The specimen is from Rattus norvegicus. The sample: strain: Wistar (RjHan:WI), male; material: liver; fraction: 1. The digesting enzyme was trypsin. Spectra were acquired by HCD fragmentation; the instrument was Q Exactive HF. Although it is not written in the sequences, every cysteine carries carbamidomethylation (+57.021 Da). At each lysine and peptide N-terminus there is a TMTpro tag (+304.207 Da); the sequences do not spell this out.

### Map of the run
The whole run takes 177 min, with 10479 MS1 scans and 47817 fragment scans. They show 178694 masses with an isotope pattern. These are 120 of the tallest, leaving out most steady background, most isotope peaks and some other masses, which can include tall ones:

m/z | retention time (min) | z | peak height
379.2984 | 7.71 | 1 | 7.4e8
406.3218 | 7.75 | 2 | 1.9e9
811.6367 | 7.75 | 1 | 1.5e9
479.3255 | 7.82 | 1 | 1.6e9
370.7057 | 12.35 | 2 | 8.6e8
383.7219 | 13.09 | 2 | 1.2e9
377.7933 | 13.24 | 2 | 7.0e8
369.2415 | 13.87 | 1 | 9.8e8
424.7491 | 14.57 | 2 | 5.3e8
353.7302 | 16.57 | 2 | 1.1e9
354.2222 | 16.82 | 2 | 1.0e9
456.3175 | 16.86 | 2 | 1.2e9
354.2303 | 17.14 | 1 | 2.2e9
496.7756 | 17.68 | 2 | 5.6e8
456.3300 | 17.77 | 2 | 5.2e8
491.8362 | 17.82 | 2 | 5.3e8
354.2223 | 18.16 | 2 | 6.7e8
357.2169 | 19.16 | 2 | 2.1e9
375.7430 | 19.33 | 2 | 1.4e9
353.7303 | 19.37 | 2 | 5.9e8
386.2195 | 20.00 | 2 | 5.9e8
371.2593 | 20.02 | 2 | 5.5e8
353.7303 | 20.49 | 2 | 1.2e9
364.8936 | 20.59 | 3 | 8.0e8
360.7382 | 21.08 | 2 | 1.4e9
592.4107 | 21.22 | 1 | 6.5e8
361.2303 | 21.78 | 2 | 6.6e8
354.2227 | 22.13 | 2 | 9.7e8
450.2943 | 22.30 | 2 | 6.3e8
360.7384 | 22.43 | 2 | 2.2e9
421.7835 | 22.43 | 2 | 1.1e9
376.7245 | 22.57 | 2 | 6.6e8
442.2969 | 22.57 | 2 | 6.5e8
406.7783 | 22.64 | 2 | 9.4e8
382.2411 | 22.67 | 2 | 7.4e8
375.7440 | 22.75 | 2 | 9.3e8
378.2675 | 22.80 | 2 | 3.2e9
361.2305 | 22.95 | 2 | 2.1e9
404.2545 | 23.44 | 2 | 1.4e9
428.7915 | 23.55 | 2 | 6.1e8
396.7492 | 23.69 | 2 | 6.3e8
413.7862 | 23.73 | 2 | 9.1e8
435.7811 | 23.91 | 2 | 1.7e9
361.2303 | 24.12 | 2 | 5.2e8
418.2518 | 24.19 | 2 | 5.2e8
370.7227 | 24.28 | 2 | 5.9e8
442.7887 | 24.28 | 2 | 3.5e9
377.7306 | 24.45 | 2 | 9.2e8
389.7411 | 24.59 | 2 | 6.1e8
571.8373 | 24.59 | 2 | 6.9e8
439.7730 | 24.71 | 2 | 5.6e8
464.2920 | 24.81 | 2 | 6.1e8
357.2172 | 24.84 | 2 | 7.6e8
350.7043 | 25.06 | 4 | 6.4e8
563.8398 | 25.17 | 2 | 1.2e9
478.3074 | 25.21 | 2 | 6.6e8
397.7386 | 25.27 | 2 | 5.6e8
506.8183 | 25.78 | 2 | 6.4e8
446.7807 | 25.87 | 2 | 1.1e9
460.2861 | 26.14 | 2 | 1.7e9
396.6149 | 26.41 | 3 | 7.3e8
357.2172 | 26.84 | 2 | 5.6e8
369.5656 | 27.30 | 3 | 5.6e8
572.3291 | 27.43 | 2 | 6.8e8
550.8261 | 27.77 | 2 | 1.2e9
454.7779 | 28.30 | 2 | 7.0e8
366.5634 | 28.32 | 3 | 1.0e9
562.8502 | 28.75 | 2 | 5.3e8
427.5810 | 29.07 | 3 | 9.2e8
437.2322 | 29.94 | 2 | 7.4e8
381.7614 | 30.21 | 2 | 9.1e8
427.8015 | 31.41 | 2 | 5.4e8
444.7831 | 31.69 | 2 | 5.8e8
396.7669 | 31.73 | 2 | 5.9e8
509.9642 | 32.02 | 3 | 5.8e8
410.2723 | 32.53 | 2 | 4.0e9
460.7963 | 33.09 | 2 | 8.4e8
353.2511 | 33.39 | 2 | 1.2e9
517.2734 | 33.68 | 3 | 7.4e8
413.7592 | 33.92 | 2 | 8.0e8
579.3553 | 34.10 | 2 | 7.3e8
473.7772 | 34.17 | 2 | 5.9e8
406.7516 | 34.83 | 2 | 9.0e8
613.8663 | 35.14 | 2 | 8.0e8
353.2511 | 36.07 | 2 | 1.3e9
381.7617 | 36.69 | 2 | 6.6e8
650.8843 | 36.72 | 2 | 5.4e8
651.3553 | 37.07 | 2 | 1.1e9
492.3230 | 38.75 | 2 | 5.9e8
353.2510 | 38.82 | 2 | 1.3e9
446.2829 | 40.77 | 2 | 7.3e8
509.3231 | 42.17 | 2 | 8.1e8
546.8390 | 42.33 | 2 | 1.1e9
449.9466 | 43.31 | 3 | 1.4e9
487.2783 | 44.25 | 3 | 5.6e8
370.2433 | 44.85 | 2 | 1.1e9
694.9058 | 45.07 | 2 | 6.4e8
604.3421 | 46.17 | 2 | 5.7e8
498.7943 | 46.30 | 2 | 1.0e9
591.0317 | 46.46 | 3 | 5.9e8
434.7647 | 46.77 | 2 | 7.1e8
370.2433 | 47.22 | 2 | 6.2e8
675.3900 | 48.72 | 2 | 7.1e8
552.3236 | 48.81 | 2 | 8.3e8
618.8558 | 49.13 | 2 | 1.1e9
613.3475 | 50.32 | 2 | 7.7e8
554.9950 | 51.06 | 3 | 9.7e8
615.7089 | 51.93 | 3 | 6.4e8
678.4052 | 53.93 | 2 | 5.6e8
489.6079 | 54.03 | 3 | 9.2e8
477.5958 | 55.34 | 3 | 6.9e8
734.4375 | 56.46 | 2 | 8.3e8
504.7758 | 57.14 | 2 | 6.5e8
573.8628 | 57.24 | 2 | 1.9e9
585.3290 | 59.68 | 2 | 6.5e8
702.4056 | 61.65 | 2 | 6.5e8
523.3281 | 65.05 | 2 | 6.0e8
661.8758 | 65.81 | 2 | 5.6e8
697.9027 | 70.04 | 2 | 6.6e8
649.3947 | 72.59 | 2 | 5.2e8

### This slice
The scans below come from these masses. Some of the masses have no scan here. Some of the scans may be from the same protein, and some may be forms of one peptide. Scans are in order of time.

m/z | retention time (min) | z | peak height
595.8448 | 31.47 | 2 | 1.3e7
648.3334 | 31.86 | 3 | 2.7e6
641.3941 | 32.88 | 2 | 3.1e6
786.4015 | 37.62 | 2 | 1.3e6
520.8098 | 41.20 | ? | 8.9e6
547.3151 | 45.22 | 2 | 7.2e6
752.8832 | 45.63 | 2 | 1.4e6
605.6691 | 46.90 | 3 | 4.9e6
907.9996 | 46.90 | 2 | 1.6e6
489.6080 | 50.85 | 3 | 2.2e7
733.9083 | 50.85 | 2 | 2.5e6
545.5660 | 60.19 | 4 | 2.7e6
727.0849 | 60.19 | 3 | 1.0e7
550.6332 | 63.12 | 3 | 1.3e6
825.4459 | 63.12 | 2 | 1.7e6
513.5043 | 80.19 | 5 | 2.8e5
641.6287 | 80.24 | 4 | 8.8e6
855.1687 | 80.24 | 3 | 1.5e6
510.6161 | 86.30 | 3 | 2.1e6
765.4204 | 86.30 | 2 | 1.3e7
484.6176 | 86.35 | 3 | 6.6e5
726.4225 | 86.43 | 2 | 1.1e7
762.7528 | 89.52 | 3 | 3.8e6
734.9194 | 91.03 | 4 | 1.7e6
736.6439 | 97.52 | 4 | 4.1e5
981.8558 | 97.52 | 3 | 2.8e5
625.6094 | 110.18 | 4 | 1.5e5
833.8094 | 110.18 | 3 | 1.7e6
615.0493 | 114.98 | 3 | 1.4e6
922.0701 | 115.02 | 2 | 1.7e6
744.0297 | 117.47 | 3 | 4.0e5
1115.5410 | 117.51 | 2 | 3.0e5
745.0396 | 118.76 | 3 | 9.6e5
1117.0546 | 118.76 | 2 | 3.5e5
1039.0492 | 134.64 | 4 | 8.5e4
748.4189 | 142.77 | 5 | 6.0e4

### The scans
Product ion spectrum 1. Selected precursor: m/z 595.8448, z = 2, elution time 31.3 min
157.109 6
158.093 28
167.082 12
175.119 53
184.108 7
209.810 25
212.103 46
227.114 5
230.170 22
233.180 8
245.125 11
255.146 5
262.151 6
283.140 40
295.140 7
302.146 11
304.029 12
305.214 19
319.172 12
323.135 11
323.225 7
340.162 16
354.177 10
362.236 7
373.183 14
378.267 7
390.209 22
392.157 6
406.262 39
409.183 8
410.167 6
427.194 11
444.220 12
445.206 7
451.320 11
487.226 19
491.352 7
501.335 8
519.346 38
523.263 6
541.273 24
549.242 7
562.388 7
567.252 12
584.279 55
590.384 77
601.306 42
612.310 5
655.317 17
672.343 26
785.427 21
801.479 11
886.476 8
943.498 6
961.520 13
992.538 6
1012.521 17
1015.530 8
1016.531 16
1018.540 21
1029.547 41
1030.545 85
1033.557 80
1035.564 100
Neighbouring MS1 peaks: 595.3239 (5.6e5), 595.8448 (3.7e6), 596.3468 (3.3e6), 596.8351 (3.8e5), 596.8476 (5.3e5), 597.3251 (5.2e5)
Call: TIAPNAGSR
Certainty: near certain, 99%
Alternative assignments: none
Source protein: Peroxisomal multifunctional enzyme type 2 (Hsd17b4, P97852)
Ions assigned: y1-H2O = 157.109; y1-NH3 = 158.093; y1 = 175.119; internal-PN-CO = 184.108; internal-PN = 212.103; y2-NH3 = 245.125; y2 = 262.151; internal-APN = 283.140; y3-NH3 = 302.146; cleaved tag = 305.214; y3 = 319.172; internal-PNAG = 340.162; internal-APNA = 354.177; y4-NH3 = 373.183; a1 = 378.267; y4 = 390.209; b1 = 406.262; internal-PNAGS = 427.194; y5-NH3 = 487.226; a2 = 491.352; b2-H2O = 501.335; b2 = 519.346; a3 = 562.388; y6-NH3 = 584.279; b3 = 590.384; y6 = 601.306; y7-NH3 = 655.317; y7 = 672.343; y8 = 785.427; b5 = 801.479

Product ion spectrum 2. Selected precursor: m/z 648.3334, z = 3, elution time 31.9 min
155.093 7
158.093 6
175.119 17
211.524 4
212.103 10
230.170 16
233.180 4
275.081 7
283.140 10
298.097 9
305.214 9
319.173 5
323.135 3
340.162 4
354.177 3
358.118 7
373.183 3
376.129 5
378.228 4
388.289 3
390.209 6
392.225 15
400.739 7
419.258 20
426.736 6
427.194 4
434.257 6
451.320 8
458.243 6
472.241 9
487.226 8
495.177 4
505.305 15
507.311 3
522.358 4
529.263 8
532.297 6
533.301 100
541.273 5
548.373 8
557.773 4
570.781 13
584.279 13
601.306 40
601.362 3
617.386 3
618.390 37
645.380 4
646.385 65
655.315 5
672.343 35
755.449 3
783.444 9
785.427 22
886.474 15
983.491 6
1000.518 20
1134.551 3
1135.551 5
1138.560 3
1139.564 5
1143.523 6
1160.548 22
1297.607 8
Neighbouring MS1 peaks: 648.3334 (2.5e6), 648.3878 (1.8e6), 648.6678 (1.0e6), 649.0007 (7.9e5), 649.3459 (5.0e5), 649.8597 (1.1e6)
Relative to scan 1, the neutral mass is about 752.30 Da heavier. Recurring here: scan 1's y1, y3, y4, y6, y7 and y8.
Call: NNIHCNTIAPNAGSR
Certainty: near certain, 99%
Alternative assignments: none
Source protein: Peroxisomal multifunctional enzyme type 2 (Hsd17b4, P97852)
Ions assigned: y1-NH3 = 158.093; y1 = 175.119; internal-PN = 212.103; internal-CN = 275.081; internal-APN = 283.140; internal-HC = 298.097; cleaved tag = 305.214; y3 = 319.173; internal-PNAG = 340.162; internal-APNA = 354.177; internal-CNT-H2O = 358.118; y4-NH3 = 373.183; internal-CNT = 376.129; y4 = 390.209; b4++ = 392.225; b1 = 419.258; internal-PNAGS = 427.194; b5++ = 472.241; y5-NH3 = 487.226; a2 = 505.305; b6++ = 529.263; b2 = 533.301; b7-H2O++ = 570.781; y6-NH3 = 584.279; y6 = 601.306; a3 = 618.390; b3 = 646.385; y7-NH3 = 655.315; y7 = 672.343; a4 = 755.449; b4 = 783.444; y8 = 785.427; y9 = 886.474; y10-NH3 = 983.491; y10 = 1000.518; y11-NH3 = 1143.523; y11 = 1160.548; y12 = 1297.607

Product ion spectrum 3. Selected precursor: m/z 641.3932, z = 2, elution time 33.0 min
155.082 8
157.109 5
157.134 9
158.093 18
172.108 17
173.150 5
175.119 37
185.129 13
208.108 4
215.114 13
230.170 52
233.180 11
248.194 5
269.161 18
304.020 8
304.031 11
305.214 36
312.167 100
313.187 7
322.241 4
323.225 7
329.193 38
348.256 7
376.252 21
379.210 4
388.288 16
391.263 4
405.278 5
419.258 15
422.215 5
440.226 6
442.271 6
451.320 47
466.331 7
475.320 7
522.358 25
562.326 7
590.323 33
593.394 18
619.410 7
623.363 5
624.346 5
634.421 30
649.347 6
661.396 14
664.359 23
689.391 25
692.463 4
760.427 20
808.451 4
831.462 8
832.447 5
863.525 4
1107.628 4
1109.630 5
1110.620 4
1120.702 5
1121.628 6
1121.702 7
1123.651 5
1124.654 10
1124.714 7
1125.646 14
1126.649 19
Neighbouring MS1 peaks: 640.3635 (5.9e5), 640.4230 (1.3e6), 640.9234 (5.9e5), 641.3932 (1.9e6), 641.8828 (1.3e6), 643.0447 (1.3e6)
Call: NGNVAAK
Certainty: near certain, 99%
Alternative assignments: none
Source protein: Peroxisomal multifunctional enzyme type 2 (Hsd17b4, P97852)
Ions assigned: cleaved tag = 305.214; a1 = 391.263; b1 = 419.258; y1 = 451.320; y2 = 522.358; a3 = 562.326; b3 = 590.323; y3 = 593.394; a4 = 661.396; b4 = 689.391; y4 = 692.463; b5 = 760.427; b6 = 831.462; y6 = 863.525

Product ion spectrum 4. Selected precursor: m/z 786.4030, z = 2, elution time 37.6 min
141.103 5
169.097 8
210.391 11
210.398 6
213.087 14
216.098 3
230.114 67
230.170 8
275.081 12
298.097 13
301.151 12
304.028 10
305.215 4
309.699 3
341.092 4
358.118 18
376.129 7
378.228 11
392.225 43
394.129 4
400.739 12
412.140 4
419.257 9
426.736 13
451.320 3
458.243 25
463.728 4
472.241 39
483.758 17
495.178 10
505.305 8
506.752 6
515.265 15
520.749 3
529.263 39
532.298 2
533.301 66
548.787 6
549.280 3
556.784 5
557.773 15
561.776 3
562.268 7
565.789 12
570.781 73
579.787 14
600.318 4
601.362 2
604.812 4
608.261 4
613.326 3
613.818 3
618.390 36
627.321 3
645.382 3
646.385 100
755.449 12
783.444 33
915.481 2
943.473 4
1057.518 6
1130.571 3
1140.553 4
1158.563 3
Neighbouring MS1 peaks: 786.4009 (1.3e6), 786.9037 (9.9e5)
Relative to scan 2, the neutral mass is about 371.19 Da lighter. The peaks in common include that scan's b1, b2, b3, b4, b5++ and b6++. Shifted by that mass: scan 2's y6 to 230.114 (y2 here), y7 to 301.151 (y3 here).
Call: NNIHCNTIAPN
Certainty: near certain, 99%
Alternative assignments: none
Source protein: Peroxisomal multifunctional enzyme type 2 (Hsd17b4, P97852)
Ions assigned: internal-AP-CO = 141.103; internal-AP = 169.097; y2-NH3 = 213.087; internal-NT = 216.098; y2 = 230.114; internal-CN = 275.081; internal-HC = 298.097; y3 = 301.151; cleaved tag = 305.215; internal-CNT-H2O = 358.118; internal-CNT = 376.129; internal-HCN = 412.140; b1 = 419.257; b5-NH3++ = 463.728; b5++ = 472.241; a2 = 505.305; b6-NH3++ = 520.749; b6++ = 529.263; b2 = 533.301; b7-H2O++ = 570.781; b7++ = 579.787; a3 = 618.390; b8-H2O++ = 627.321; b3 = 646.385; a4 = 755.449; b4 = 783.444; a5 = 915.481; b5 = 943.473; b6 = 1057.518; a7 = 1130.571; b7-H2O = 1140.553; b7 = 1158.563

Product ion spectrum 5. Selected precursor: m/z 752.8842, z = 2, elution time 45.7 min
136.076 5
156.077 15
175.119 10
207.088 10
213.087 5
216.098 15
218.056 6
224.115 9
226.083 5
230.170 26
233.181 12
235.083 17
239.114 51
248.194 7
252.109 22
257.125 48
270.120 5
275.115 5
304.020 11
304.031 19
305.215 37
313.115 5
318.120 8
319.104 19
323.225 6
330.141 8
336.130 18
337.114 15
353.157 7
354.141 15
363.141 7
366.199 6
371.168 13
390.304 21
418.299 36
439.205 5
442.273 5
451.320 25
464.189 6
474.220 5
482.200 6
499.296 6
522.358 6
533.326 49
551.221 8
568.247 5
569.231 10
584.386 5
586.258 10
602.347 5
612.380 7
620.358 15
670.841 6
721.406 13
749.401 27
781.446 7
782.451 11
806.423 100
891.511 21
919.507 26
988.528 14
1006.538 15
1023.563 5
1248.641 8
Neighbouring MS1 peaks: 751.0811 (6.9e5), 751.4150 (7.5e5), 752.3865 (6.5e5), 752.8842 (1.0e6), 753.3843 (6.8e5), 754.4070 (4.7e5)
Call: IDSEGISQNHT
Certainty: near certain, 99%
Alternative assignments: none
Source protein: Peroxisomal multifunctional enzyme type 2 (Hsd17b4, P97852)
Ions assigned: internal-SQ = 216.098; internal-NH-CO = 224.115; y2-H2O = 239.114; internal-NH = 252.109; y2 = 257.125; cleaved tag = 305.215; internal-SQN = 330.141; y3-H2O = 353.157; y3-NH3 = 354.141; y3 = 371.168; a1 = 390.304; b1 = 418.299; y4-NH3 = 482.200; b2 = 533.326; y5-H2O = 568.247; y5-NH3 = 569.231; y5 = 586.258; b3-H2O = 602.347; b3 = 620.358; a4 = 721.406; b4 = 749.401; b5 = 806.423; a6 = 891.511; b6 = 919.507; b7-H2O = 988.528; b7 = 1006.538; b9 = 1248.641

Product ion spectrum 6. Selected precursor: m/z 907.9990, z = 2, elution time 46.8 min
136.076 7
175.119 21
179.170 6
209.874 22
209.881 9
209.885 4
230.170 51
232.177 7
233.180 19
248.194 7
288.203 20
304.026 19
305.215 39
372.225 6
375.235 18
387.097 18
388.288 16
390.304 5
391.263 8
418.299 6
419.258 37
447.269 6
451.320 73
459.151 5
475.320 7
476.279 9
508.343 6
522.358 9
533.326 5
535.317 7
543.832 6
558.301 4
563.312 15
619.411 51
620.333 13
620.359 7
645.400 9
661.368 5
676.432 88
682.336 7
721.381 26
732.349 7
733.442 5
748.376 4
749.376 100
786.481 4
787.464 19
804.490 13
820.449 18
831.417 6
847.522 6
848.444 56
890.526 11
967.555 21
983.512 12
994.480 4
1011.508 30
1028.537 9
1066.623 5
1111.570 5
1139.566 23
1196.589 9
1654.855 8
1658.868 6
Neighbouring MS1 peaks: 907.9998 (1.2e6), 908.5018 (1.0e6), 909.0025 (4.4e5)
Call: NGSGEVYQGPAK
Certainty: near certain, 99%
Alternative assignments: none
Source protein: Peroxisomal multifunctional enzyme type 2 (Hsd17b4, P97852)
Ions assigned: Imm-Y = 136.076; cleaved tag = 305.215; a1 = 391.263; b1 = 419.258; y1 = 451.320; b2 = 476.279; y2 = 522.358; a3 = 535.317; b3 = 563.312; y3 = 619.411; b4 = 620.333; y4 = 676.432; a5 = 721.381; b5-NH3 = 732.349; b5 = 749.376; y5-NH3 = 787.464; y5 = 804.490; a6 = 820.449; b6-NH3 = 831.417; b6 = 848.444; y6 = 967.555; a7 = 983.512; b7-NH3 = 994.480; b7 = 1011.508; y7 = 1066.623; a8 = 1111.570; b8 = 1139.566; b9 = 1196.589

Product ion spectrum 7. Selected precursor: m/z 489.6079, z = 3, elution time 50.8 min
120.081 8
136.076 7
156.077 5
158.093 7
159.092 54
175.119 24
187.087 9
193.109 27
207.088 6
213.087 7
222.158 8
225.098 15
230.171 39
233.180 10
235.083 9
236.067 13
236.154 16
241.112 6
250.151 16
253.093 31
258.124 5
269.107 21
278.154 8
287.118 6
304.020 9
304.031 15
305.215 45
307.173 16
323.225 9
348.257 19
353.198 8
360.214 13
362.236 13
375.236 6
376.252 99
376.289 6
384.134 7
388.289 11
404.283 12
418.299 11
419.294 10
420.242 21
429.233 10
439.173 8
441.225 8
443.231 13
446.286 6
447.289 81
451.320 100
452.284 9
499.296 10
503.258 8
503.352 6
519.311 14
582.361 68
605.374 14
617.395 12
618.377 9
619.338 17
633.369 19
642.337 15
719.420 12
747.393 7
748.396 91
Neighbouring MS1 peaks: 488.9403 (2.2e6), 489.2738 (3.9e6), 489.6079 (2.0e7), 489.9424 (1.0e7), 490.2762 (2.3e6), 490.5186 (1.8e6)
Call: AAWDHMK
Certainty: near certain, 99%
Alternative assignments: none
Source protein: Peroxisomal multifunctional enzyme type 2 (Hsd17b4, P97852)
Ions assigned: Imm-W = 159.092; internal-DH-CO = 225.098; internal-HM-CO = 241.112; internal-DH = 253.093; internal-AW = 258.124; internal-HM = 269.107; cleaved tag = 305.215; a1 = 348.257; y3++ = 360.214; b1 = 376.252; internal-DHM = 384.134; a2 = 419.294; internal-WDH = 439.173; b5++ = 443.231; b2 = 447.289; y1 = 451.320; y2 = 582.361; a3 = 605.374; b3 = 633.369; y3 = 719.420; b4 = 748.396

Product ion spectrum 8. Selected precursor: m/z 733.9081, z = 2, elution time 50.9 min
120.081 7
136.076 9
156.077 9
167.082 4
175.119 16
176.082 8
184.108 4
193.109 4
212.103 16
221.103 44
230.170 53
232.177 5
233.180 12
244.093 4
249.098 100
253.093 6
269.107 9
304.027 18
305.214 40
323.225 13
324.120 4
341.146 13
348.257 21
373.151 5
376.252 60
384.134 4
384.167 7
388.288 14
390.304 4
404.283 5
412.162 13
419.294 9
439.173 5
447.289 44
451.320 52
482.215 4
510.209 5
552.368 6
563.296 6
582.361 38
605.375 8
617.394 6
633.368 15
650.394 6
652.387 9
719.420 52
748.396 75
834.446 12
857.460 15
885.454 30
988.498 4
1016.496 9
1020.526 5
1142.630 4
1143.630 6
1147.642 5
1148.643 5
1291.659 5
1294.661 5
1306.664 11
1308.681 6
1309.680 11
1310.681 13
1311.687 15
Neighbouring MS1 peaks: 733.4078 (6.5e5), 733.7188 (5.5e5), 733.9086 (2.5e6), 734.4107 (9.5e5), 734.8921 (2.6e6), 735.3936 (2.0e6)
The same neutral mass as scan 7, in a different charge state and at about the same time. The peaks in common include that scan's b1, b2, b3, b4, y1, y2 and y3.
Call: AAWDHMK
Certainty: near certain, 99%
Alternative assignments: none
Source protein: Peroxisomal multifunctional enzyme type 2 (Hsd17b4, P97852)
Ions assigned: internal-DH = 253.093; internal-HM = 269.107; cleaved tag = 305.214; a1 = 348.257; internal-AWD = 373.151; b1 = 376.252; internal-DHM = 384.134; a2 = 419.294; internal-WDH = 439.173; b2 = 447.289; y1 = 451.320; internal-AWDH = 510.209; y2 = 582.361; a3 = 605.375; b3 = 633.368; y3 = 719.420; b4 = 748.396; y4 = 834.446; a5 = 857.460; b5 = 885.454; a6 = 988.498; b6 = 1016.496; y5 = 1020.526

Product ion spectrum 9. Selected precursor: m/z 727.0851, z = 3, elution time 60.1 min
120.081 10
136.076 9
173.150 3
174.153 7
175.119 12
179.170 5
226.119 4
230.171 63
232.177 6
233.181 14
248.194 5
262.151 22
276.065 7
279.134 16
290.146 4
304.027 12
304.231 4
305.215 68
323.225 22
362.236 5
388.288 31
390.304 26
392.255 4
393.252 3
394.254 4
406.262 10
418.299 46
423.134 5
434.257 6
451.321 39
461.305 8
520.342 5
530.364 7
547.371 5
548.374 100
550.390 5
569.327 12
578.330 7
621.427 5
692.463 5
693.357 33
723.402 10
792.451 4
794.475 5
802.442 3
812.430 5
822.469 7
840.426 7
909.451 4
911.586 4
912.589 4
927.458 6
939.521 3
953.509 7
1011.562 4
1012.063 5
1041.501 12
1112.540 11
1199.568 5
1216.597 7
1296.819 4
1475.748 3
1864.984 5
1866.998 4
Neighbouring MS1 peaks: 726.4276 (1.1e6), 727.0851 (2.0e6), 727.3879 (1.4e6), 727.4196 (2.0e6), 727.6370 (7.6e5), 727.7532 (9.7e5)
Call: ICDFSNASKPK
Certainty: near certain, 99%
Alternative assignments: none
Source protein: Peroxisomal multifunctional enzyme type 2 (Hsd17b4, P97852)
Ions assigned: Imm-F = 120.081; cleaved tag = 305.215; a1 = 390.304; b1 = 418.299; internal-CDF = 423.134; y1 = 451.321; y2-H2O = 530.364; y2 = 548.374; b2 = 578.330; b3 = 693.357; y9-H2O++ = 792.451; a4 = 812.430; b4 = 840.426; b5-H2O = 909.451; b5 = 927.458; b6 = 1041.501; b7 = 1112.540; b8 = 1199.568

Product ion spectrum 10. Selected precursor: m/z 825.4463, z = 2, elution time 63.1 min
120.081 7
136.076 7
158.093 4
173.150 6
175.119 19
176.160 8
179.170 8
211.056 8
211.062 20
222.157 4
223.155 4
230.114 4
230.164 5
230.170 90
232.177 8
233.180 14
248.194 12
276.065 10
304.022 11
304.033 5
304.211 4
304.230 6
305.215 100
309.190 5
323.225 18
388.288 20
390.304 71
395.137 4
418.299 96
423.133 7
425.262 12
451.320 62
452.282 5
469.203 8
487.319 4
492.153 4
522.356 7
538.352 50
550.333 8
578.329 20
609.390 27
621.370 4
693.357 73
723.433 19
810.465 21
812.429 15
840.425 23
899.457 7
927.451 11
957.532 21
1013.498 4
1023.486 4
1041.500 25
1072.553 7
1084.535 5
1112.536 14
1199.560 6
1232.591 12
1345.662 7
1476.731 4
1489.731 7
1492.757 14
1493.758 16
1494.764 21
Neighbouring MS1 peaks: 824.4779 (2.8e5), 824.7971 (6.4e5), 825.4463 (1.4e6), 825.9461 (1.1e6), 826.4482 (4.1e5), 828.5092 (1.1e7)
Compared with scan 9, this peptide measures about 529.36 Da lighter. Shared peaks include scan 9's b2, b3, b4, b5, b6, b7, b8 and y1.
Call: ICDFSNASK
Certainty: near certain, 99%
Alternative assignments: none
Source protein: Peroxisomal multifunctional enzyme type 2 (Hsd17b4, P97852)
Ions assigned: Imm-F = 120.081; internal-CD = 276.065; cleaved tag = 305.215; a1 = 390.304; b1 = 418.299; internal-CDF = 423.133; y1 = 451.320; y2 = 538.352; a2 = 550.333; b2 = 578.329; y3 = 609.390; b3 = 693.357; y4 = 723.433; y5 = 810.465; a4 = 812.429; b4 = 840.425; a5 = 899.457; b5 = 927.451; y6 = 957.532; b6-H2O = 1023.486; b6 = 1041.500; y7 = 1072.553; b7 = 1112.536; b8 = 1199.560; y8 = 1232.591

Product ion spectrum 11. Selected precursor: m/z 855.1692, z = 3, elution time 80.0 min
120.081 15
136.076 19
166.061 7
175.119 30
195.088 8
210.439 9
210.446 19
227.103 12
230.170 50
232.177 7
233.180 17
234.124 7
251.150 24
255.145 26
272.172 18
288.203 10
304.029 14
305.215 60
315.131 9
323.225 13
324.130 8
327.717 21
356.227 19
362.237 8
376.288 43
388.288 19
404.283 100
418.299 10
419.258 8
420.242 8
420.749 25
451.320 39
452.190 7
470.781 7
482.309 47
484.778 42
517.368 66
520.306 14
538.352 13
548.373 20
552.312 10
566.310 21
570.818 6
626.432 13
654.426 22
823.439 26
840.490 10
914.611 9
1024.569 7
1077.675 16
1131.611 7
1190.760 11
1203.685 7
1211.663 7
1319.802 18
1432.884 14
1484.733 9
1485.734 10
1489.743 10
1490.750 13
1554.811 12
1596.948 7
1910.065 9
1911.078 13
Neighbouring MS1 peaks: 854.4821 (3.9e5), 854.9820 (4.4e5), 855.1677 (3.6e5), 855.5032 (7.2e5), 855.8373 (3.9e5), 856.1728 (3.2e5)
Call: VLHGEQYLELYKPLPR
Certainty: near certain, 99%
Alternative assignments: none
Source protein: Peroxisomal multifunctional enzyme type 2 (Hsd17b4, P97852)
Ions assigned: Imm-Y = 136.076; y1 = 175.119; internal-HG = 195.088; internal-LH = 251.150; y2-NH3 = 255.145; y2 = 272.172; cleaved tag = 305.215; internal-GEQ = 315.131; internal-HGE = 324.130; b3++ = 327.717; b4++ = 356.227; a1 = 376.288; b1 = 404.283; b5++ = 420.749; internal-HGEQ = 452.190; y4 = 482.309; b6++ = 484.778; b2 = 517.368; b7++ = 566.310; a3 = 626.432; b3 = 654.426; b5 = 840.490; y5 = 914.611; y6 = 1077.675; b7 = 1131.611; y7 = 1190.760; y8 = 1319.802; y9 = 1432.884; y13 = 1910.065; y13 M+1 = 1911.078

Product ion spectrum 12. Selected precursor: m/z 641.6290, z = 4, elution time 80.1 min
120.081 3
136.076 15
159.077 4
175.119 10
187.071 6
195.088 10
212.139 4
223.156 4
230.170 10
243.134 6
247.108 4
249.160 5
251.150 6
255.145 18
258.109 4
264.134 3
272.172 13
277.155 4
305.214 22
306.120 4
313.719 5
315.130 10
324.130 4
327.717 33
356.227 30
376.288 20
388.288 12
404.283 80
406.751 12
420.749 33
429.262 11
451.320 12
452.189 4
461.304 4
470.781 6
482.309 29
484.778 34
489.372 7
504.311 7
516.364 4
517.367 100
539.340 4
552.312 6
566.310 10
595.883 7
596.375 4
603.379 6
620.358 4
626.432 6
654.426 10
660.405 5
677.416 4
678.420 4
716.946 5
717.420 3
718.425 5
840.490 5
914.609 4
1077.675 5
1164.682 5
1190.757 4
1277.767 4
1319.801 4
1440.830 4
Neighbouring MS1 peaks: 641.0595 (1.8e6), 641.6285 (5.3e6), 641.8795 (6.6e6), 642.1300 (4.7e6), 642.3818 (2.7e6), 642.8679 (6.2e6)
The same neutral mass as scan 11, at another charge and at about the same time. The peaks in common include scan 11's b7++, y1, y2, y4, y5, y6, y7 and y8.
Call: VLHGEQYLELYKPLPR
Certainty: near certain, 99%
Alternative assignments: none
Source protein: Peroxisomal multifunctional enzyme type 2 (Hsd17b4, P97852)
Ions assigned: Imm-Y = 136.076; internal-GE-CO = 159.077; y1 = 175.119; internal-GE = 187.071; internal-HG = 195.088; internal-LH-CO = 223.156; internal-LE = 243.134; internal-YL-CO = 249.160; internal-LH = 251.150; y2-NH3 = 255.145; internal-EQ = 258.109; y2 = 272.172; internal-YL = 277.155; cleaved tag = 305.214; internal-HGE-H2O = 306.120; internal-GEQ = 315.130; internal-HGE = 324.130; b3++ = 327.717; b4++ = 356.227; a1 = 376.288; b1 = 404.283; b5++ = 420.749; internal-HGEQ = 452.189; y4 = 482.309; b6++ = 484.778; a2 = 489.372; b2 = 517.367; y6++ = 539.340; b7++ = 566.310; y7++ = 595.883; internal-YK = 596.375; a3 = 626.432; b3 = 654.426; y8++ = 660.405; y9++ = 716.946; b5 = 840.490; y5 = 914.609; y6 = 1077.675; y7 = 1190.757; y8 = 1319.801

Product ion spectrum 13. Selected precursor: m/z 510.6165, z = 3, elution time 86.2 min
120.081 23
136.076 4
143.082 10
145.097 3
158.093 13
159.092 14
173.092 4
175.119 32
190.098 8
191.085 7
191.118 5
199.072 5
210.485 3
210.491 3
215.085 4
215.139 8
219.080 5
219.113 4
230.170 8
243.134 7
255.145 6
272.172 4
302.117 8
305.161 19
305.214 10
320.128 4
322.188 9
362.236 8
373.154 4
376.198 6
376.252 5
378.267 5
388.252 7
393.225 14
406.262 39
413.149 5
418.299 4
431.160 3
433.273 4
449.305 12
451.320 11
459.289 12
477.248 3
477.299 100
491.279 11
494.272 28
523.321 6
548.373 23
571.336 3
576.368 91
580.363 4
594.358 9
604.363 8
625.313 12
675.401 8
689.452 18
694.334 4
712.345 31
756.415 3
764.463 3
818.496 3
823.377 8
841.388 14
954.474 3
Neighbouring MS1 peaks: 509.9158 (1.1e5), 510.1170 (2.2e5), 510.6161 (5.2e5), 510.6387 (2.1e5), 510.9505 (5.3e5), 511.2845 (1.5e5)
Call: TAVLESMTAFR
Certainty: near certain, 99%
Alternative assignments: none
Source protein: Delta-aminolevulinic acid dehydratase (Alad, P06214)
Ions assigned: Imm-F = 120.081; internal-TA-CO = 145.097; y1-NH3 = 158.093; internal-TA = 173.092; y1 = 175.119; internal-SM-CO = 191.085; internal-AF-CO = 191.118; internal-LE-CO = 215.139; internal-SM = 219.080; internal-AF = 219.113; internal-LE = 243.134; internal-SMT-H2O = 302.117; y2-NH3 = 305.161; cleaved tag = 305.214; internal-SMT = 320.128; y2 = 322.188; y3-NH3 = 376.198; a1 = 378.267; y3 = 393.225; b1 = 406.262; a2 = 449.305; b2-H2O = 459.289; y4-NH3 = 477.248; b2 = 477.299; y4 = 494.272; a3 = 548.373; b3 = 576.368; y5 = 625.313; b4 = 689.452; y6-H2O = 694.334; y6 = 712.345; b5 = 818.496; y7-H2O = 823.377; y7 = 841.388; y8 = 954.474

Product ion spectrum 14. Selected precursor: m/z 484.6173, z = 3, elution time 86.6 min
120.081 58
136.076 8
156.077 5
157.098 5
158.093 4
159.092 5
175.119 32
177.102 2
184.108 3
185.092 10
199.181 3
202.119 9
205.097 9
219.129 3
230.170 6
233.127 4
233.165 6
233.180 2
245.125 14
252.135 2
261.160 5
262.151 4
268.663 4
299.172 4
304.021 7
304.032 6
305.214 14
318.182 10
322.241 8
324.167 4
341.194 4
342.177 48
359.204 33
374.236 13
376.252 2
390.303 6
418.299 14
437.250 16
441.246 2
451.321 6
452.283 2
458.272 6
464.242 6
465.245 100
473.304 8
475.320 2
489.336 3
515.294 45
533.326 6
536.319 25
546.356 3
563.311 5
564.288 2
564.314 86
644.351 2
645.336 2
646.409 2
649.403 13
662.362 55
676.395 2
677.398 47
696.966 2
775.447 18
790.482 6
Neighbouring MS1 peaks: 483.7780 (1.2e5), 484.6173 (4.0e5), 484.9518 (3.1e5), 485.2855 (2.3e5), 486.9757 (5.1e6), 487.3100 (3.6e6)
Call: CVLIFGVPSR
Certainty: near certain, 99%
Alternative assignments: none
Source protein: Delta-aminolevulinic acid dehydratase (Alad, P06214)
Ions assigned: Imm-F = 120.081; internal-GV = 157.098; y1-NH3 = 158.093; y1 = 175.119; internal-FG-CO = 177.102; internal-PS = 185.092; internal-FG = 205.097; internal-IF-CO = 233.165; y2-NH3 = 245.125; internal-IF = 261.160; y2 = 262.151; cleaved tag = 305.214; internal-IFG = 318.182; y3-H2O = 341.194; y3-NH3 = 342.177; y3 = 359.204; a1 = 437.250; y4-NH3 = 441.246; y4 = 458.272; b1 = 465.245; y5 = 515.294; a2 = 536.319; b2 = 564.314; y6-H2O = 644.351; y6-NH3 = 645.336; a3 = 649.403; y6 = 662.362; b3 = 677.398; y7 = 775.447; b4 = 790.482

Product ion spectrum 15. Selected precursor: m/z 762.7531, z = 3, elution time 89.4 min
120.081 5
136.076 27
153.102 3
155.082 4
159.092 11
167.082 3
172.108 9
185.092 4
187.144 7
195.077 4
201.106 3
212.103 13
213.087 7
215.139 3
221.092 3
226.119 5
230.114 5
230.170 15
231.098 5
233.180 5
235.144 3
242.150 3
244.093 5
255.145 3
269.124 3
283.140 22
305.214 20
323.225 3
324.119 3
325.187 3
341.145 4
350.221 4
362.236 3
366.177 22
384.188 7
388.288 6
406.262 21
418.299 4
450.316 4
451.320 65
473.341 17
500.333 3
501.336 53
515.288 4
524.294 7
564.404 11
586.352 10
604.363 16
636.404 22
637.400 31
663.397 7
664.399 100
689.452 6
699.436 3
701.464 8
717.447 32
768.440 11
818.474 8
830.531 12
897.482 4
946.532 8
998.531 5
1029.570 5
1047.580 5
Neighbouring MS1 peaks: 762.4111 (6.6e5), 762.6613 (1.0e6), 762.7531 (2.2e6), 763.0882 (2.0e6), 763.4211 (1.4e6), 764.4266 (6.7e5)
Call: PVYPGQTLQTEMWK
Certainty: near certain, 99%
Alternative assignments: none
Source protein: Peroxisomal multifunctional enzyme type 2 (Hsd17b4, P97852)
Ions assigned: Imm-Y = 136.076; internal-PG = 155.082; Imm-W = 159.092; internal-TL-CO = 187.144; internal-QT-H2O = 212.103; internal-TE-H2O = 213.087; internal-TL = 215.139; internal-QT = 230.114; internal-TE = 231.098; internal-LQ = 242.150; internal-PGQ = 283.140; cleaved tag = 305.214; internal-PGQT = 384.188; y1 = 451.320; a2 = 473.341; b2 = 501.336; a3 = 636.404; y2 = 637.400; b3 = 664.399; y3 = 768.440; b5 = 818.474; y4 = 897.482; b6 = 946.532; y5 = 998.531; b7-H2O = 1029.570; b7 = 1047.580

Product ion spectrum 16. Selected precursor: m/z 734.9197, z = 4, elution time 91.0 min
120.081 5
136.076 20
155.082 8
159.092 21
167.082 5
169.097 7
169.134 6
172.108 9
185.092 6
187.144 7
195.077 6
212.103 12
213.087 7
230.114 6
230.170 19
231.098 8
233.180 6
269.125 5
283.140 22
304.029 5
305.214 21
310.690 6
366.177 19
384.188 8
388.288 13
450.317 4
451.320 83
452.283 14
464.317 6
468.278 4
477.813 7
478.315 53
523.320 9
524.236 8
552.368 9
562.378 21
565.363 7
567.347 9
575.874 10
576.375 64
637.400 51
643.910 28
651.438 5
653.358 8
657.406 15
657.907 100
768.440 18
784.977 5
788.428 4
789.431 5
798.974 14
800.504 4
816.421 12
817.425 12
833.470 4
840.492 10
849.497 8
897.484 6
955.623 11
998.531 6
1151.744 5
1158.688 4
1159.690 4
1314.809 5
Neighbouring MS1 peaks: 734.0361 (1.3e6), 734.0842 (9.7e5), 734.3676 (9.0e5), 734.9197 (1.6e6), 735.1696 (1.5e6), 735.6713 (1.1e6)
Against scan 15, this peptide measures about 650.41 Da heavier. The peaks in common include that scan's y1, y2, y3, y4 and y5. Shifted by that mass: scan 15's b2 to 1151.744 (b5 here), b3 to 1314.809 (b6 here).
Call: FAKPVYPGQTLQTEMWK
Certainty: near certain, 99%
Alternative assignments: none
Source protein: Peroxisomal multifunctional enzyme type 2 (Hsd17b4, P97852)
Ions assigned: Imm-F = 120.081; Imm-Y = 136.076; internal-PG = 155.082; Imm-W = 159.092; internal-QT-H2O = 212.103; internal-TE-H2O = 213.087; internal-QT = 230.114; internal-TE = 231.098; internal-PGQ = 283.140; cleaved tag = 305.214; y2-NH3++ = 310.690; internal-PGQT = 384.188; y1 = 451.320; b1 = 452.283; b3++ = 478.315; b2 = 523.320; b5++ = 576.375; y2 = 637.400; b6++ = 657.907; y3 = 768.440; b9++ = 798.974; b10-H2O++ = 840.492; b10++ = 849.497; y4 = 897.484; b3 = 955.623; y5 = 998.531; b5 = 1151.744; b6 = 1314.809

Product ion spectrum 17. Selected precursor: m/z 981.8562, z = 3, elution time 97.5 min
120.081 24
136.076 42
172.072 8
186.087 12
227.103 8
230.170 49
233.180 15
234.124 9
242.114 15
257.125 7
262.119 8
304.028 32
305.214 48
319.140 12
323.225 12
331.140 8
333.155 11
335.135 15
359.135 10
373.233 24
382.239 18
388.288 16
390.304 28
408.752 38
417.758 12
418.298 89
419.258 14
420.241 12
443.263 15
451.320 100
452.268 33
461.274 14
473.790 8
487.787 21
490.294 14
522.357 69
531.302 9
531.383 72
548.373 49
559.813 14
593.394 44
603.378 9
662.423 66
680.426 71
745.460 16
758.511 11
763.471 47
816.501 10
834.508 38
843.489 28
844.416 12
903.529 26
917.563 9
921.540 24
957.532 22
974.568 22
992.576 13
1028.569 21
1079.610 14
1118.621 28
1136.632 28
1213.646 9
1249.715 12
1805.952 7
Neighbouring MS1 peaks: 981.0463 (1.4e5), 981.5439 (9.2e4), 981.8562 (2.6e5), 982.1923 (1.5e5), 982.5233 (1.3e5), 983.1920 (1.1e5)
Call: IIMTASASGIYGNFGQANYSAAK
Certainty: near certain, 99%
Alternative assignments: none
Source protein: Peroxisomal multifunctional enzyme type 2 (Hsd17b4, P97852)
Ions assigned: Imm-F = 120.081; Imm-Y = 136.076; internal-GN = 172.072; internal-GQ = 186.087; internal-NF-CO = 234.124; internal-GQA = 257.125; internal-NF = 262.119; cleaved tag = 305.214; internal-GNF = 319.140; internal-FGQ = 333.155; internal-YGN = 335.135; a1 = 390.304; b1 = 418.298; y1 = 451.320; y2 = 522.357; b2 = 531.383; y3 = 593.394; b3 = 662.423; y4 = 680.426; b4-H2O = 745.460; b4 = 763.471; b5-H2O = 816.501; b5 = 834.508; y5 = 843.489; b6-H2O = 903.529; b6 = 921.540; y6 = 957.532; b7-H2O = 974.568; b7 = 992.576; y7 = 1028.569; b8 = 1079.610; b9-H2O = 1118.621; b9 = 1136.632; y9 = 1213.646; b10 = 1249.715

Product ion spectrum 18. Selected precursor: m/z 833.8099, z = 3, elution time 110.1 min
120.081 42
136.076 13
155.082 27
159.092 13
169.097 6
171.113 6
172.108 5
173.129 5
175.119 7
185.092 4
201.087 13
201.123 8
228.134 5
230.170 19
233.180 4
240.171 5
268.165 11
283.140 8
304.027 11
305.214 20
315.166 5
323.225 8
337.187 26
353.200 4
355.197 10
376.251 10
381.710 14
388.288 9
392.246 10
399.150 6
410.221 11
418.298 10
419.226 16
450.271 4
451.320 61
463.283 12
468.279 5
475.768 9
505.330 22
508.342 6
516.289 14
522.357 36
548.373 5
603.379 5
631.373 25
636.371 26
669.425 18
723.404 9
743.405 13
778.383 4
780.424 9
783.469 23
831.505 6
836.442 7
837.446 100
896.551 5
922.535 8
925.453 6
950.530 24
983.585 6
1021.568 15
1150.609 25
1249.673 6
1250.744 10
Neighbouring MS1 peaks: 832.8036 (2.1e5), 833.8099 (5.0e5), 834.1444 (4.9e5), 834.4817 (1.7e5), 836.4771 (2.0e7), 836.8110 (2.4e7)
Call: SLMSGGLAEVPGLSINFAK
Certainty: near certain, 99%
Alternative assignments: none
Source protein: Peroxisomal multifunctional enzyme type 2 (Hsd17b4, P97852)
Ions assigned: Imm-F = 120.081; internal-PG = 155.082; internal-GL = 171.113; internal-LS-CO = 173.129; internal-AE = 201.087; internal-LS = 201.123; internal-IN = 228.134; internal-PGL = 268.165; cleaved tag = 305.214; internal-SIN = 315.166; internal-PGLS = 355.197; b1 = 392.246; y1 = 451.320; internal-PGLSI = 468.279; b2 = 505.330; y2 = 522.357; b3 = 636.371; y3 = 669.425; b4 = 723.404; b5 = 780.424; y4 = 783.469; b6 = 837.446; y5 = 896.551; a7 = 922.535; b7 = 950.530; y6 = 983.585; b8 = 1021.568; b9 = 1150.609; b10 = 1249.673; y9 = 1250.744

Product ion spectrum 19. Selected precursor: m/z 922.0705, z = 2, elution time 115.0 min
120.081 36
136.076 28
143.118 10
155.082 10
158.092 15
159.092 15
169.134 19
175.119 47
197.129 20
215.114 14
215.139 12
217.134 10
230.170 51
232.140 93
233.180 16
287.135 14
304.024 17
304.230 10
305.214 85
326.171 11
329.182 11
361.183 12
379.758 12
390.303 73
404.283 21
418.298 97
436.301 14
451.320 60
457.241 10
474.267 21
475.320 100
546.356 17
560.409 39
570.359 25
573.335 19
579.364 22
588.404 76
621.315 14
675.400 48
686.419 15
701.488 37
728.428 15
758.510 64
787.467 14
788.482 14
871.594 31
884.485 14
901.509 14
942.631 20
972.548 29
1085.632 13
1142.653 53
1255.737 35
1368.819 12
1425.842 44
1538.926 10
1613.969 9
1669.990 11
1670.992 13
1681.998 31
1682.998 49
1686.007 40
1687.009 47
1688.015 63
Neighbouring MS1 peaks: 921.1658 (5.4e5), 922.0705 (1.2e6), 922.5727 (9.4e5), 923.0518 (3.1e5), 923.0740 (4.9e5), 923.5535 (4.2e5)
Call: LGLLGLANTLVIEGR
Certainty: near certain, 99%
Alternative assignments: none
Source protein: Peroxisomal multifunctional enzyme type 2 (Hsd17b4, P97852)
Ions assigned: y1-NH3 = 158.092; y1 = 175.119; internal-TL-H2O = 197.129; y2-NH3 = 215.114; internal-TL = 215.139; y2 = 232.140; internal-ANT = 287.135; cleaved tag = 305.214; internal-NTL = 329.182; y3 = 361.183; a1 = 390.303; b1 = 418.298; y4-NH3 = 457.241; y4 = 474.267; b2 = 475.320; a3 = 560.409; y5 = 573.335; b3 = 588.404; y6 = 686.419; b4 = 701.488; b5 = 758.510; y7 = 787.467; b6 = 871.594; y8-NH3 = 884.485; y8 = 901.509; b7 = 942.631; y9 = 972.548; y10 = 1085.632; y11 = 1142.653; y12 = 1255.737; y13 = 1368.819; y14 = 1425.842

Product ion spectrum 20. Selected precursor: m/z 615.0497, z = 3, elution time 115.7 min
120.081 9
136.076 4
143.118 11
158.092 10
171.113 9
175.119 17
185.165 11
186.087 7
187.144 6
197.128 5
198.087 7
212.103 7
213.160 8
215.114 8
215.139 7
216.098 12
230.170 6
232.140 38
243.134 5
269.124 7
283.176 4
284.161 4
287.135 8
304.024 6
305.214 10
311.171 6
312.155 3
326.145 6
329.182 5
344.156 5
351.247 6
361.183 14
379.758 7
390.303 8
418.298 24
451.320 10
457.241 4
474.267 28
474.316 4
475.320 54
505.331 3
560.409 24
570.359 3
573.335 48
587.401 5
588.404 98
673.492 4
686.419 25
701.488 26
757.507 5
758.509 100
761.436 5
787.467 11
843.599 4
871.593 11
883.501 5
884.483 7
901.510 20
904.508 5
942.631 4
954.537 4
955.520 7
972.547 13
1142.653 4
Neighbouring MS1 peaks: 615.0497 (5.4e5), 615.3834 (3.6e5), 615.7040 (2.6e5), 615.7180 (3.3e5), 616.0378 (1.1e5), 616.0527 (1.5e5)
The same neutral mass as scan 19, in a different charge state. Recurring here: scan 19's y3, y4, y5, y6, y7, y8, y9 and y11.
Call: LGLLGLANTLVIEGR
Certainty: near certain, 99%
Alternative assignments: none
Source protein: Peroxisomal multifunctional enzyme type 2 (Hsd17b4, P97852)
Ions assigned: internal-GL-CO = 143.118; y1-NH3 = 158.092; internal-GL = 171.113; y1 = 175.119; internal-LV-CO = 185.165; internal-AN = 186.087; internal-TL-CO = 187.144; internal-TL-H2O = 197.128; internal-NT-H2O = 198.087; internal-LV = 213.160; y2-NH3 = 215.114; internal-TL = 215.139; internal-NT = 216.098; y2 = 232.140; internal-IE = 243.134; internal-ANT-H2O = 269.124; internal-ANT = 287.135; cleaved tag = 305.214; internal-NTL-H2O = 311.171; internal-NTL = 329.182; y3-NH3 = 344.156; y3 = 361.183; a1 = 390.303; b1 = 418.298; y4-NH3 = 457.241; y4 = 474.267; b2 = 475.320; a3 = 560.409; y5 = 573.335; b3 = 588.404; a4 = 673.492; y6 = 686.419; b4 = 701.488; b5 = 758.509; y7 = 787.467; a6 = 843.599; b6 = 871.593; y8-H2O = 883.501; y8-NH3 = 884.483; y8 = 901.510; b7 = 942.631; y9-H2O = 954.537; y9-NH3 = 955.520; y9 = 972.547; y11 = 1142.653

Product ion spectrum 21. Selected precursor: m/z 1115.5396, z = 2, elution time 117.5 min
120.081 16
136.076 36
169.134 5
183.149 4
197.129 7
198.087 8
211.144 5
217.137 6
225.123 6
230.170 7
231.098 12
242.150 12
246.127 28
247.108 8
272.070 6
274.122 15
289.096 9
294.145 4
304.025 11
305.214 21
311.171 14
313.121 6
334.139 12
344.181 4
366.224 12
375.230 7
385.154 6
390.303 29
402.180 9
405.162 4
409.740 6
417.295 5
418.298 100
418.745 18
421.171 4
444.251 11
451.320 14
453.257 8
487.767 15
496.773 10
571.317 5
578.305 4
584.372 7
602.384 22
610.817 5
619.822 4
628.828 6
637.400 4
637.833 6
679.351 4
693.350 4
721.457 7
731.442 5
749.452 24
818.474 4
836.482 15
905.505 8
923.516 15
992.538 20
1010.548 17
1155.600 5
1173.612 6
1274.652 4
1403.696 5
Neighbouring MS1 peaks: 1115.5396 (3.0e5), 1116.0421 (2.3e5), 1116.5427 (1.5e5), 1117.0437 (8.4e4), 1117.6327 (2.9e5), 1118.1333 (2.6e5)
Call: LPSFSSSYTELQCIMY
Certainty: near certain, 99%
Alternative assignments: none
Source protein: Peroxisomal multifunctional enzyme type 2 (Hsd17b4, P97852)
Ions assigned: Imm-F = 120.081; Imm-Y = 136.076; internal-TE = 231.098; internal-LQ = 242.150; internal-CI-CO = 246.127; internal-CI = 274.122; internal-QC = 289.096; cleaved tag = 305.214; y2 = 313.121; internal-TEL = 344.181; a1 = 390.303; internal-LQC = 402.180; internal-CIM = 405.162; b1 = 418.298; b3-H2O = 584.372; b3 = 602.384; a4 = 721.457; b4-H2O = 731.442; b4 = 749.452; b5-H2O = 818.474; b5 = 836.482; b6-H2O = 905.505; b6 = 923.516; b7-H2O = 992.538; b7 = 1010.548; b8-H2O = 1155.600; b8 = 1173.612; b9 = 1274.652; b10 = 1403.696

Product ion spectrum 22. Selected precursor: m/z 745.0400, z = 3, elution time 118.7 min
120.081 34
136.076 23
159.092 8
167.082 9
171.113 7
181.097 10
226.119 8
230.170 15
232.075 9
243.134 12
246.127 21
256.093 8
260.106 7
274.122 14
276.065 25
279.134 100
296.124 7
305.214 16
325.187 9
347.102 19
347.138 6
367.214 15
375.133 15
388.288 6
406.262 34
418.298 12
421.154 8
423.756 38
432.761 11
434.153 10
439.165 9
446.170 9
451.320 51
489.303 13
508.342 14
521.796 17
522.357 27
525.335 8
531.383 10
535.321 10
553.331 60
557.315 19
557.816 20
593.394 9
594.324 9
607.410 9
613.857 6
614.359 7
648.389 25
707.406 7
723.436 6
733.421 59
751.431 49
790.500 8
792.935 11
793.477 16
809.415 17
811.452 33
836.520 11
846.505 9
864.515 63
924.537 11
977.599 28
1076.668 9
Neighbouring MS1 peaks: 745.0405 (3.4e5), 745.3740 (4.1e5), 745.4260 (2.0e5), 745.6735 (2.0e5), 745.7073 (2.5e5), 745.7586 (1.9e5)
Call: TFPTLLVACDVCLCPY
Certainty: near certain, 99%
Alternative assignments: none
Source protein: Delta-aminolevulinic acid dehydratase (Alad, P06214)
Ions assigned: Imm-F = 120.081; Imm-Y = 136.076; internal-VA = 171.113; internal-AC = 232.075; internal-CL-CO = 246.127; internal-VC = 260.106; internal-CL = 274.122; internal-CD = 276.065; y2 = 279.134; cleaved tag = 305.214; internal-ACD = 347.102; internal-CDV = 375.133; b1 = 406.262; y3-H2O = 421.154; internal-CLC = 434.153; y3 = 439.165; internal-VACD = 446.170; a2 = 525.335; b2-H2O = 535.321; b2 = 553.331; a4 = 723.436; b4-H2O = 733.421; b4 = 751.431; a5 = 836.520; b5-H2O = 846.505; b5 = 864.515; b6 = 977.599; b7 = 1076.668

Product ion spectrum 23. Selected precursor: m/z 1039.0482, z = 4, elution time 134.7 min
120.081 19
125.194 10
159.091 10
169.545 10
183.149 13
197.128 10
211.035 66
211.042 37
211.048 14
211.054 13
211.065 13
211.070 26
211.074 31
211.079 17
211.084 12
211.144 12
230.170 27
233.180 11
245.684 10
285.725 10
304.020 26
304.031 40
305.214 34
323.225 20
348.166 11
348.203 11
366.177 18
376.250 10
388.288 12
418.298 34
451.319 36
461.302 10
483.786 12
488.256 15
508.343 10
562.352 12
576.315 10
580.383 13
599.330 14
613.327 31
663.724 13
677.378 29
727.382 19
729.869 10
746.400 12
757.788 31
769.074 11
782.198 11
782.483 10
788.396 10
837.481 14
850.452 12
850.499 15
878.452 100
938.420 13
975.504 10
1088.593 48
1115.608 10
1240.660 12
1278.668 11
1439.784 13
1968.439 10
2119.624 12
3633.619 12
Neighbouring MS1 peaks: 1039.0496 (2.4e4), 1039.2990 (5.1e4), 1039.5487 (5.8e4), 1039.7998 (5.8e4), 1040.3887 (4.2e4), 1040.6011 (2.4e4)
Call: LSGDSNPLHIDPSFASIAGFEKPILHGLCTFGF
Certainty: very likely, 90%
Alternative assignments: none
Source protein: Peroxisomal multifunctional enzyme type 2 (Hsd17b4, P97852)
Ions assigned: Imm-F = 120.081; cleaved tag = 305.214; internal-PLH = 348.203; internal-HID = 366.177; b1 = 418.298; b3 = 562.352; internal-PLHID = 576.315; b9++ = 613.327; b4 = 677.378; b11++ = 727.382; b5-H2O = 746.400; a6 = 850.452; b6 = 878.452; y8 = 938.420; b7 = 975.504; b8 = 1088.593

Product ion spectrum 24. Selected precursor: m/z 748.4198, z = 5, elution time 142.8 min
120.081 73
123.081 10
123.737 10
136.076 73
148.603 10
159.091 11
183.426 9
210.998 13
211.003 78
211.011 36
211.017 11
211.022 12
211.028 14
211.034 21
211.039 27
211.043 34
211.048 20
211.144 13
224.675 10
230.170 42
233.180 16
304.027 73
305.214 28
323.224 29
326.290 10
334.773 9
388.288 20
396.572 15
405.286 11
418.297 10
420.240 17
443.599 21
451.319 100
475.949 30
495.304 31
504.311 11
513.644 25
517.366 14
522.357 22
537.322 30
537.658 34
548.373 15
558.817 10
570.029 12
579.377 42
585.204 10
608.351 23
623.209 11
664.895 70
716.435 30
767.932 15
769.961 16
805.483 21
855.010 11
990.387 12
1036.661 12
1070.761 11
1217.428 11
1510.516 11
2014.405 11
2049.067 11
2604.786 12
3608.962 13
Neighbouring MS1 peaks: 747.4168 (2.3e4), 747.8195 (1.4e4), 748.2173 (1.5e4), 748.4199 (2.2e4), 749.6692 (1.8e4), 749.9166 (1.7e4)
Call: DKHPELPLAVYQVSGEFAMLWHGAK at M+2
Certainty: near certain, 98%
Alternative assignments: none
Source protein: Delta-aminolevulinic acid dehydratase (Alad, P06214)
Ions assigned: Imm-F = 120.081; Imm-Y = 136.076; Imm-W = 159.091; internal-LP = 211.144; cleaved tag = 305.214; b1 = 420.240; b6+++ = 443.599; y1 = 451.319; b7+++ = 475.949; b3++ = 495.304; b8+++ = 513.644; y2 = 522.357; b9+++ = 537.322; b9+++ M+1 = 537.658; y3 = 579.377; b5++ = 608.351; b6++ = 664.895; y4 = 716.435; b8++ = 769.961; b9++ = 805.483; b10++ = 855.010

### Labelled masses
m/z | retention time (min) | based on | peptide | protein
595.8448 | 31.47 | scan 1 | TIAPNAGSR | Hsd17b4
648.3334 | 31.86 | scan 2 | NNIHCNTIAPNAGSR | Hsd17b4
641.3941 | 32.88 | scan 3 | NGNVAAK | Hsd17b4
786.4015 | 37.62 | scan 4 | NNIHCNTIAPN | Hsd17b4
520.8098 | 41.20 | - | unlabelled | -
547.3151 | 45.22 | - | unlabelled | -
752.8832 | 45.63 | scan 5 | IDSEGISQNHT | Hsd17b4
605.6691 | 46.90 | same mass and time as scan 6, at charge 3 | NGSGEVYQGPAK | Hsd17b4
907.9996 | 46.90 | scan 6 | NGSGEVYQGPAK | Hsd17b4
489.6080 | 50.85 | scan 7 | AAWDHMK | Hsd17b4
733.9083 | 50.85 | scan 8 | AAWDHMK | Hsd17b4
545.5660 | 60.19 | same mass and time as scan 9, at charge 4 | ICDFSNASKPK | Hsd17b4
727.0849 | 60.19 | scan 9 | ICDFSNASKPK | Hsd17b4
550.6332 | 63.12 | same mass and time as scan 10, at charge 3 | ICDFSNASK | Hsd17b4
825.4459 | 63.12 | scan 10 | ICDFSNASK | Hsd17b4
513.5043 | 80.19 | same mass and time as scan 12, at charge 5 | VLHGEQYLELYKPLPR | Hsd17b4
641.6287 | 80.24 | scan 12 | VLHGEQYLELYKPLPR | Hsd17b4
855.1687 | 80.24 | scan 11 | VLHGEQYLELYKPLPR | Hsd17b4
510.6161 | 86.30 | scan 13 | TAVLESMTAFR | Alad
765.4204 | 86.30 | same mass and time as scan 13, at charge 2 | TAVLESMTAFR | Alad
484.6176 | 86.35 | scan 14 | CVLIFGVPSR | Alad
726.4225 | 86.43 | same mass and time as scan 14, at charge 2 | CVLIFGVPSR | Alad
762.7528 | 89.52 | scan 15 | PVYPGQTLQTEMWK | Hsd17b4
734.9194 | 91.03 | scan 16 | FAKPVYPGQTLQTEMWK | Hsd17b4
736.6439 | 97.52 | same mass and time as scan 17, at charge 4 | IIMTASASGIYGNFGQANYSAAK | Hsd17b4
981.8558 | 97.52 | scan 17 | IIMTASASGIYGNFGQANYSAAK | Hsd17b4
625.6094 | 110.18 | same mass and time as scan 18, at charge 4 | SLMSGGLAEVPGLSINFAK | Hsd17b4
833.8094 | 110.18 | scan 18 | SLMSGGLAEVPGLSINFAK | Hsd17b4
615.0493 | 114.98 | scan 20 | LGLLGLANTLVIEGR | Hsd17b4
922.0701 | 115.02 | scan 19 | LGLLGLANTLVIEGR | Hsd17b4
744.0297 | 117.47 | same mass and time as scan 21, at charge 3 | LPSFSSSYTELQCIMY | Hsd17b4
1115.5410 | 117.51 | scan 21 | LPSFSSSYTELQCIMY | Hsd17b4
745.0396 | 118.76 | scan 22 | TFPTLLVACDVCLCPY | Alad
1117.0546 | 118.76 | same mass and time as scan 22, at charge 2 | TFPTLLVACDVCLCPY | Alad
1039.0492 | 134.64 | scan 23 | LSGDSNPLHIDPSFASIAGFEKPILHGLCTFGF | Hsd17b4
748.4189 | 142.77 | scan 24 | DKHPELPLAVYQVSGEFAMLWHGAK at M+2 | Alad

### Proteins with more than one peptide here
- Scans 1, 2, 3, 4, 5, 6, 7, 8, 9, 10, 11, 12, 15, 16, 17, 18, 19, 20, 21 and 23: 17 peptides of Peroxisomal multifunctional enzyme type 2 (Hsd17b4, P97852). These scans cover residues 133-139, 146-183, 185-199, 276-286, 302-312, 331-346, 384-418, 506-538, 562-578, 656-662 and 669-680 of its 735 residues.
- Scans 13, 14, 22 and 24: 4 peptides of Delta-aminolevulinic acid dehydratase (Alad, P06214). These scans cover residues 75-84, 111-126, 266-290 and 298-308 of its 330 residues.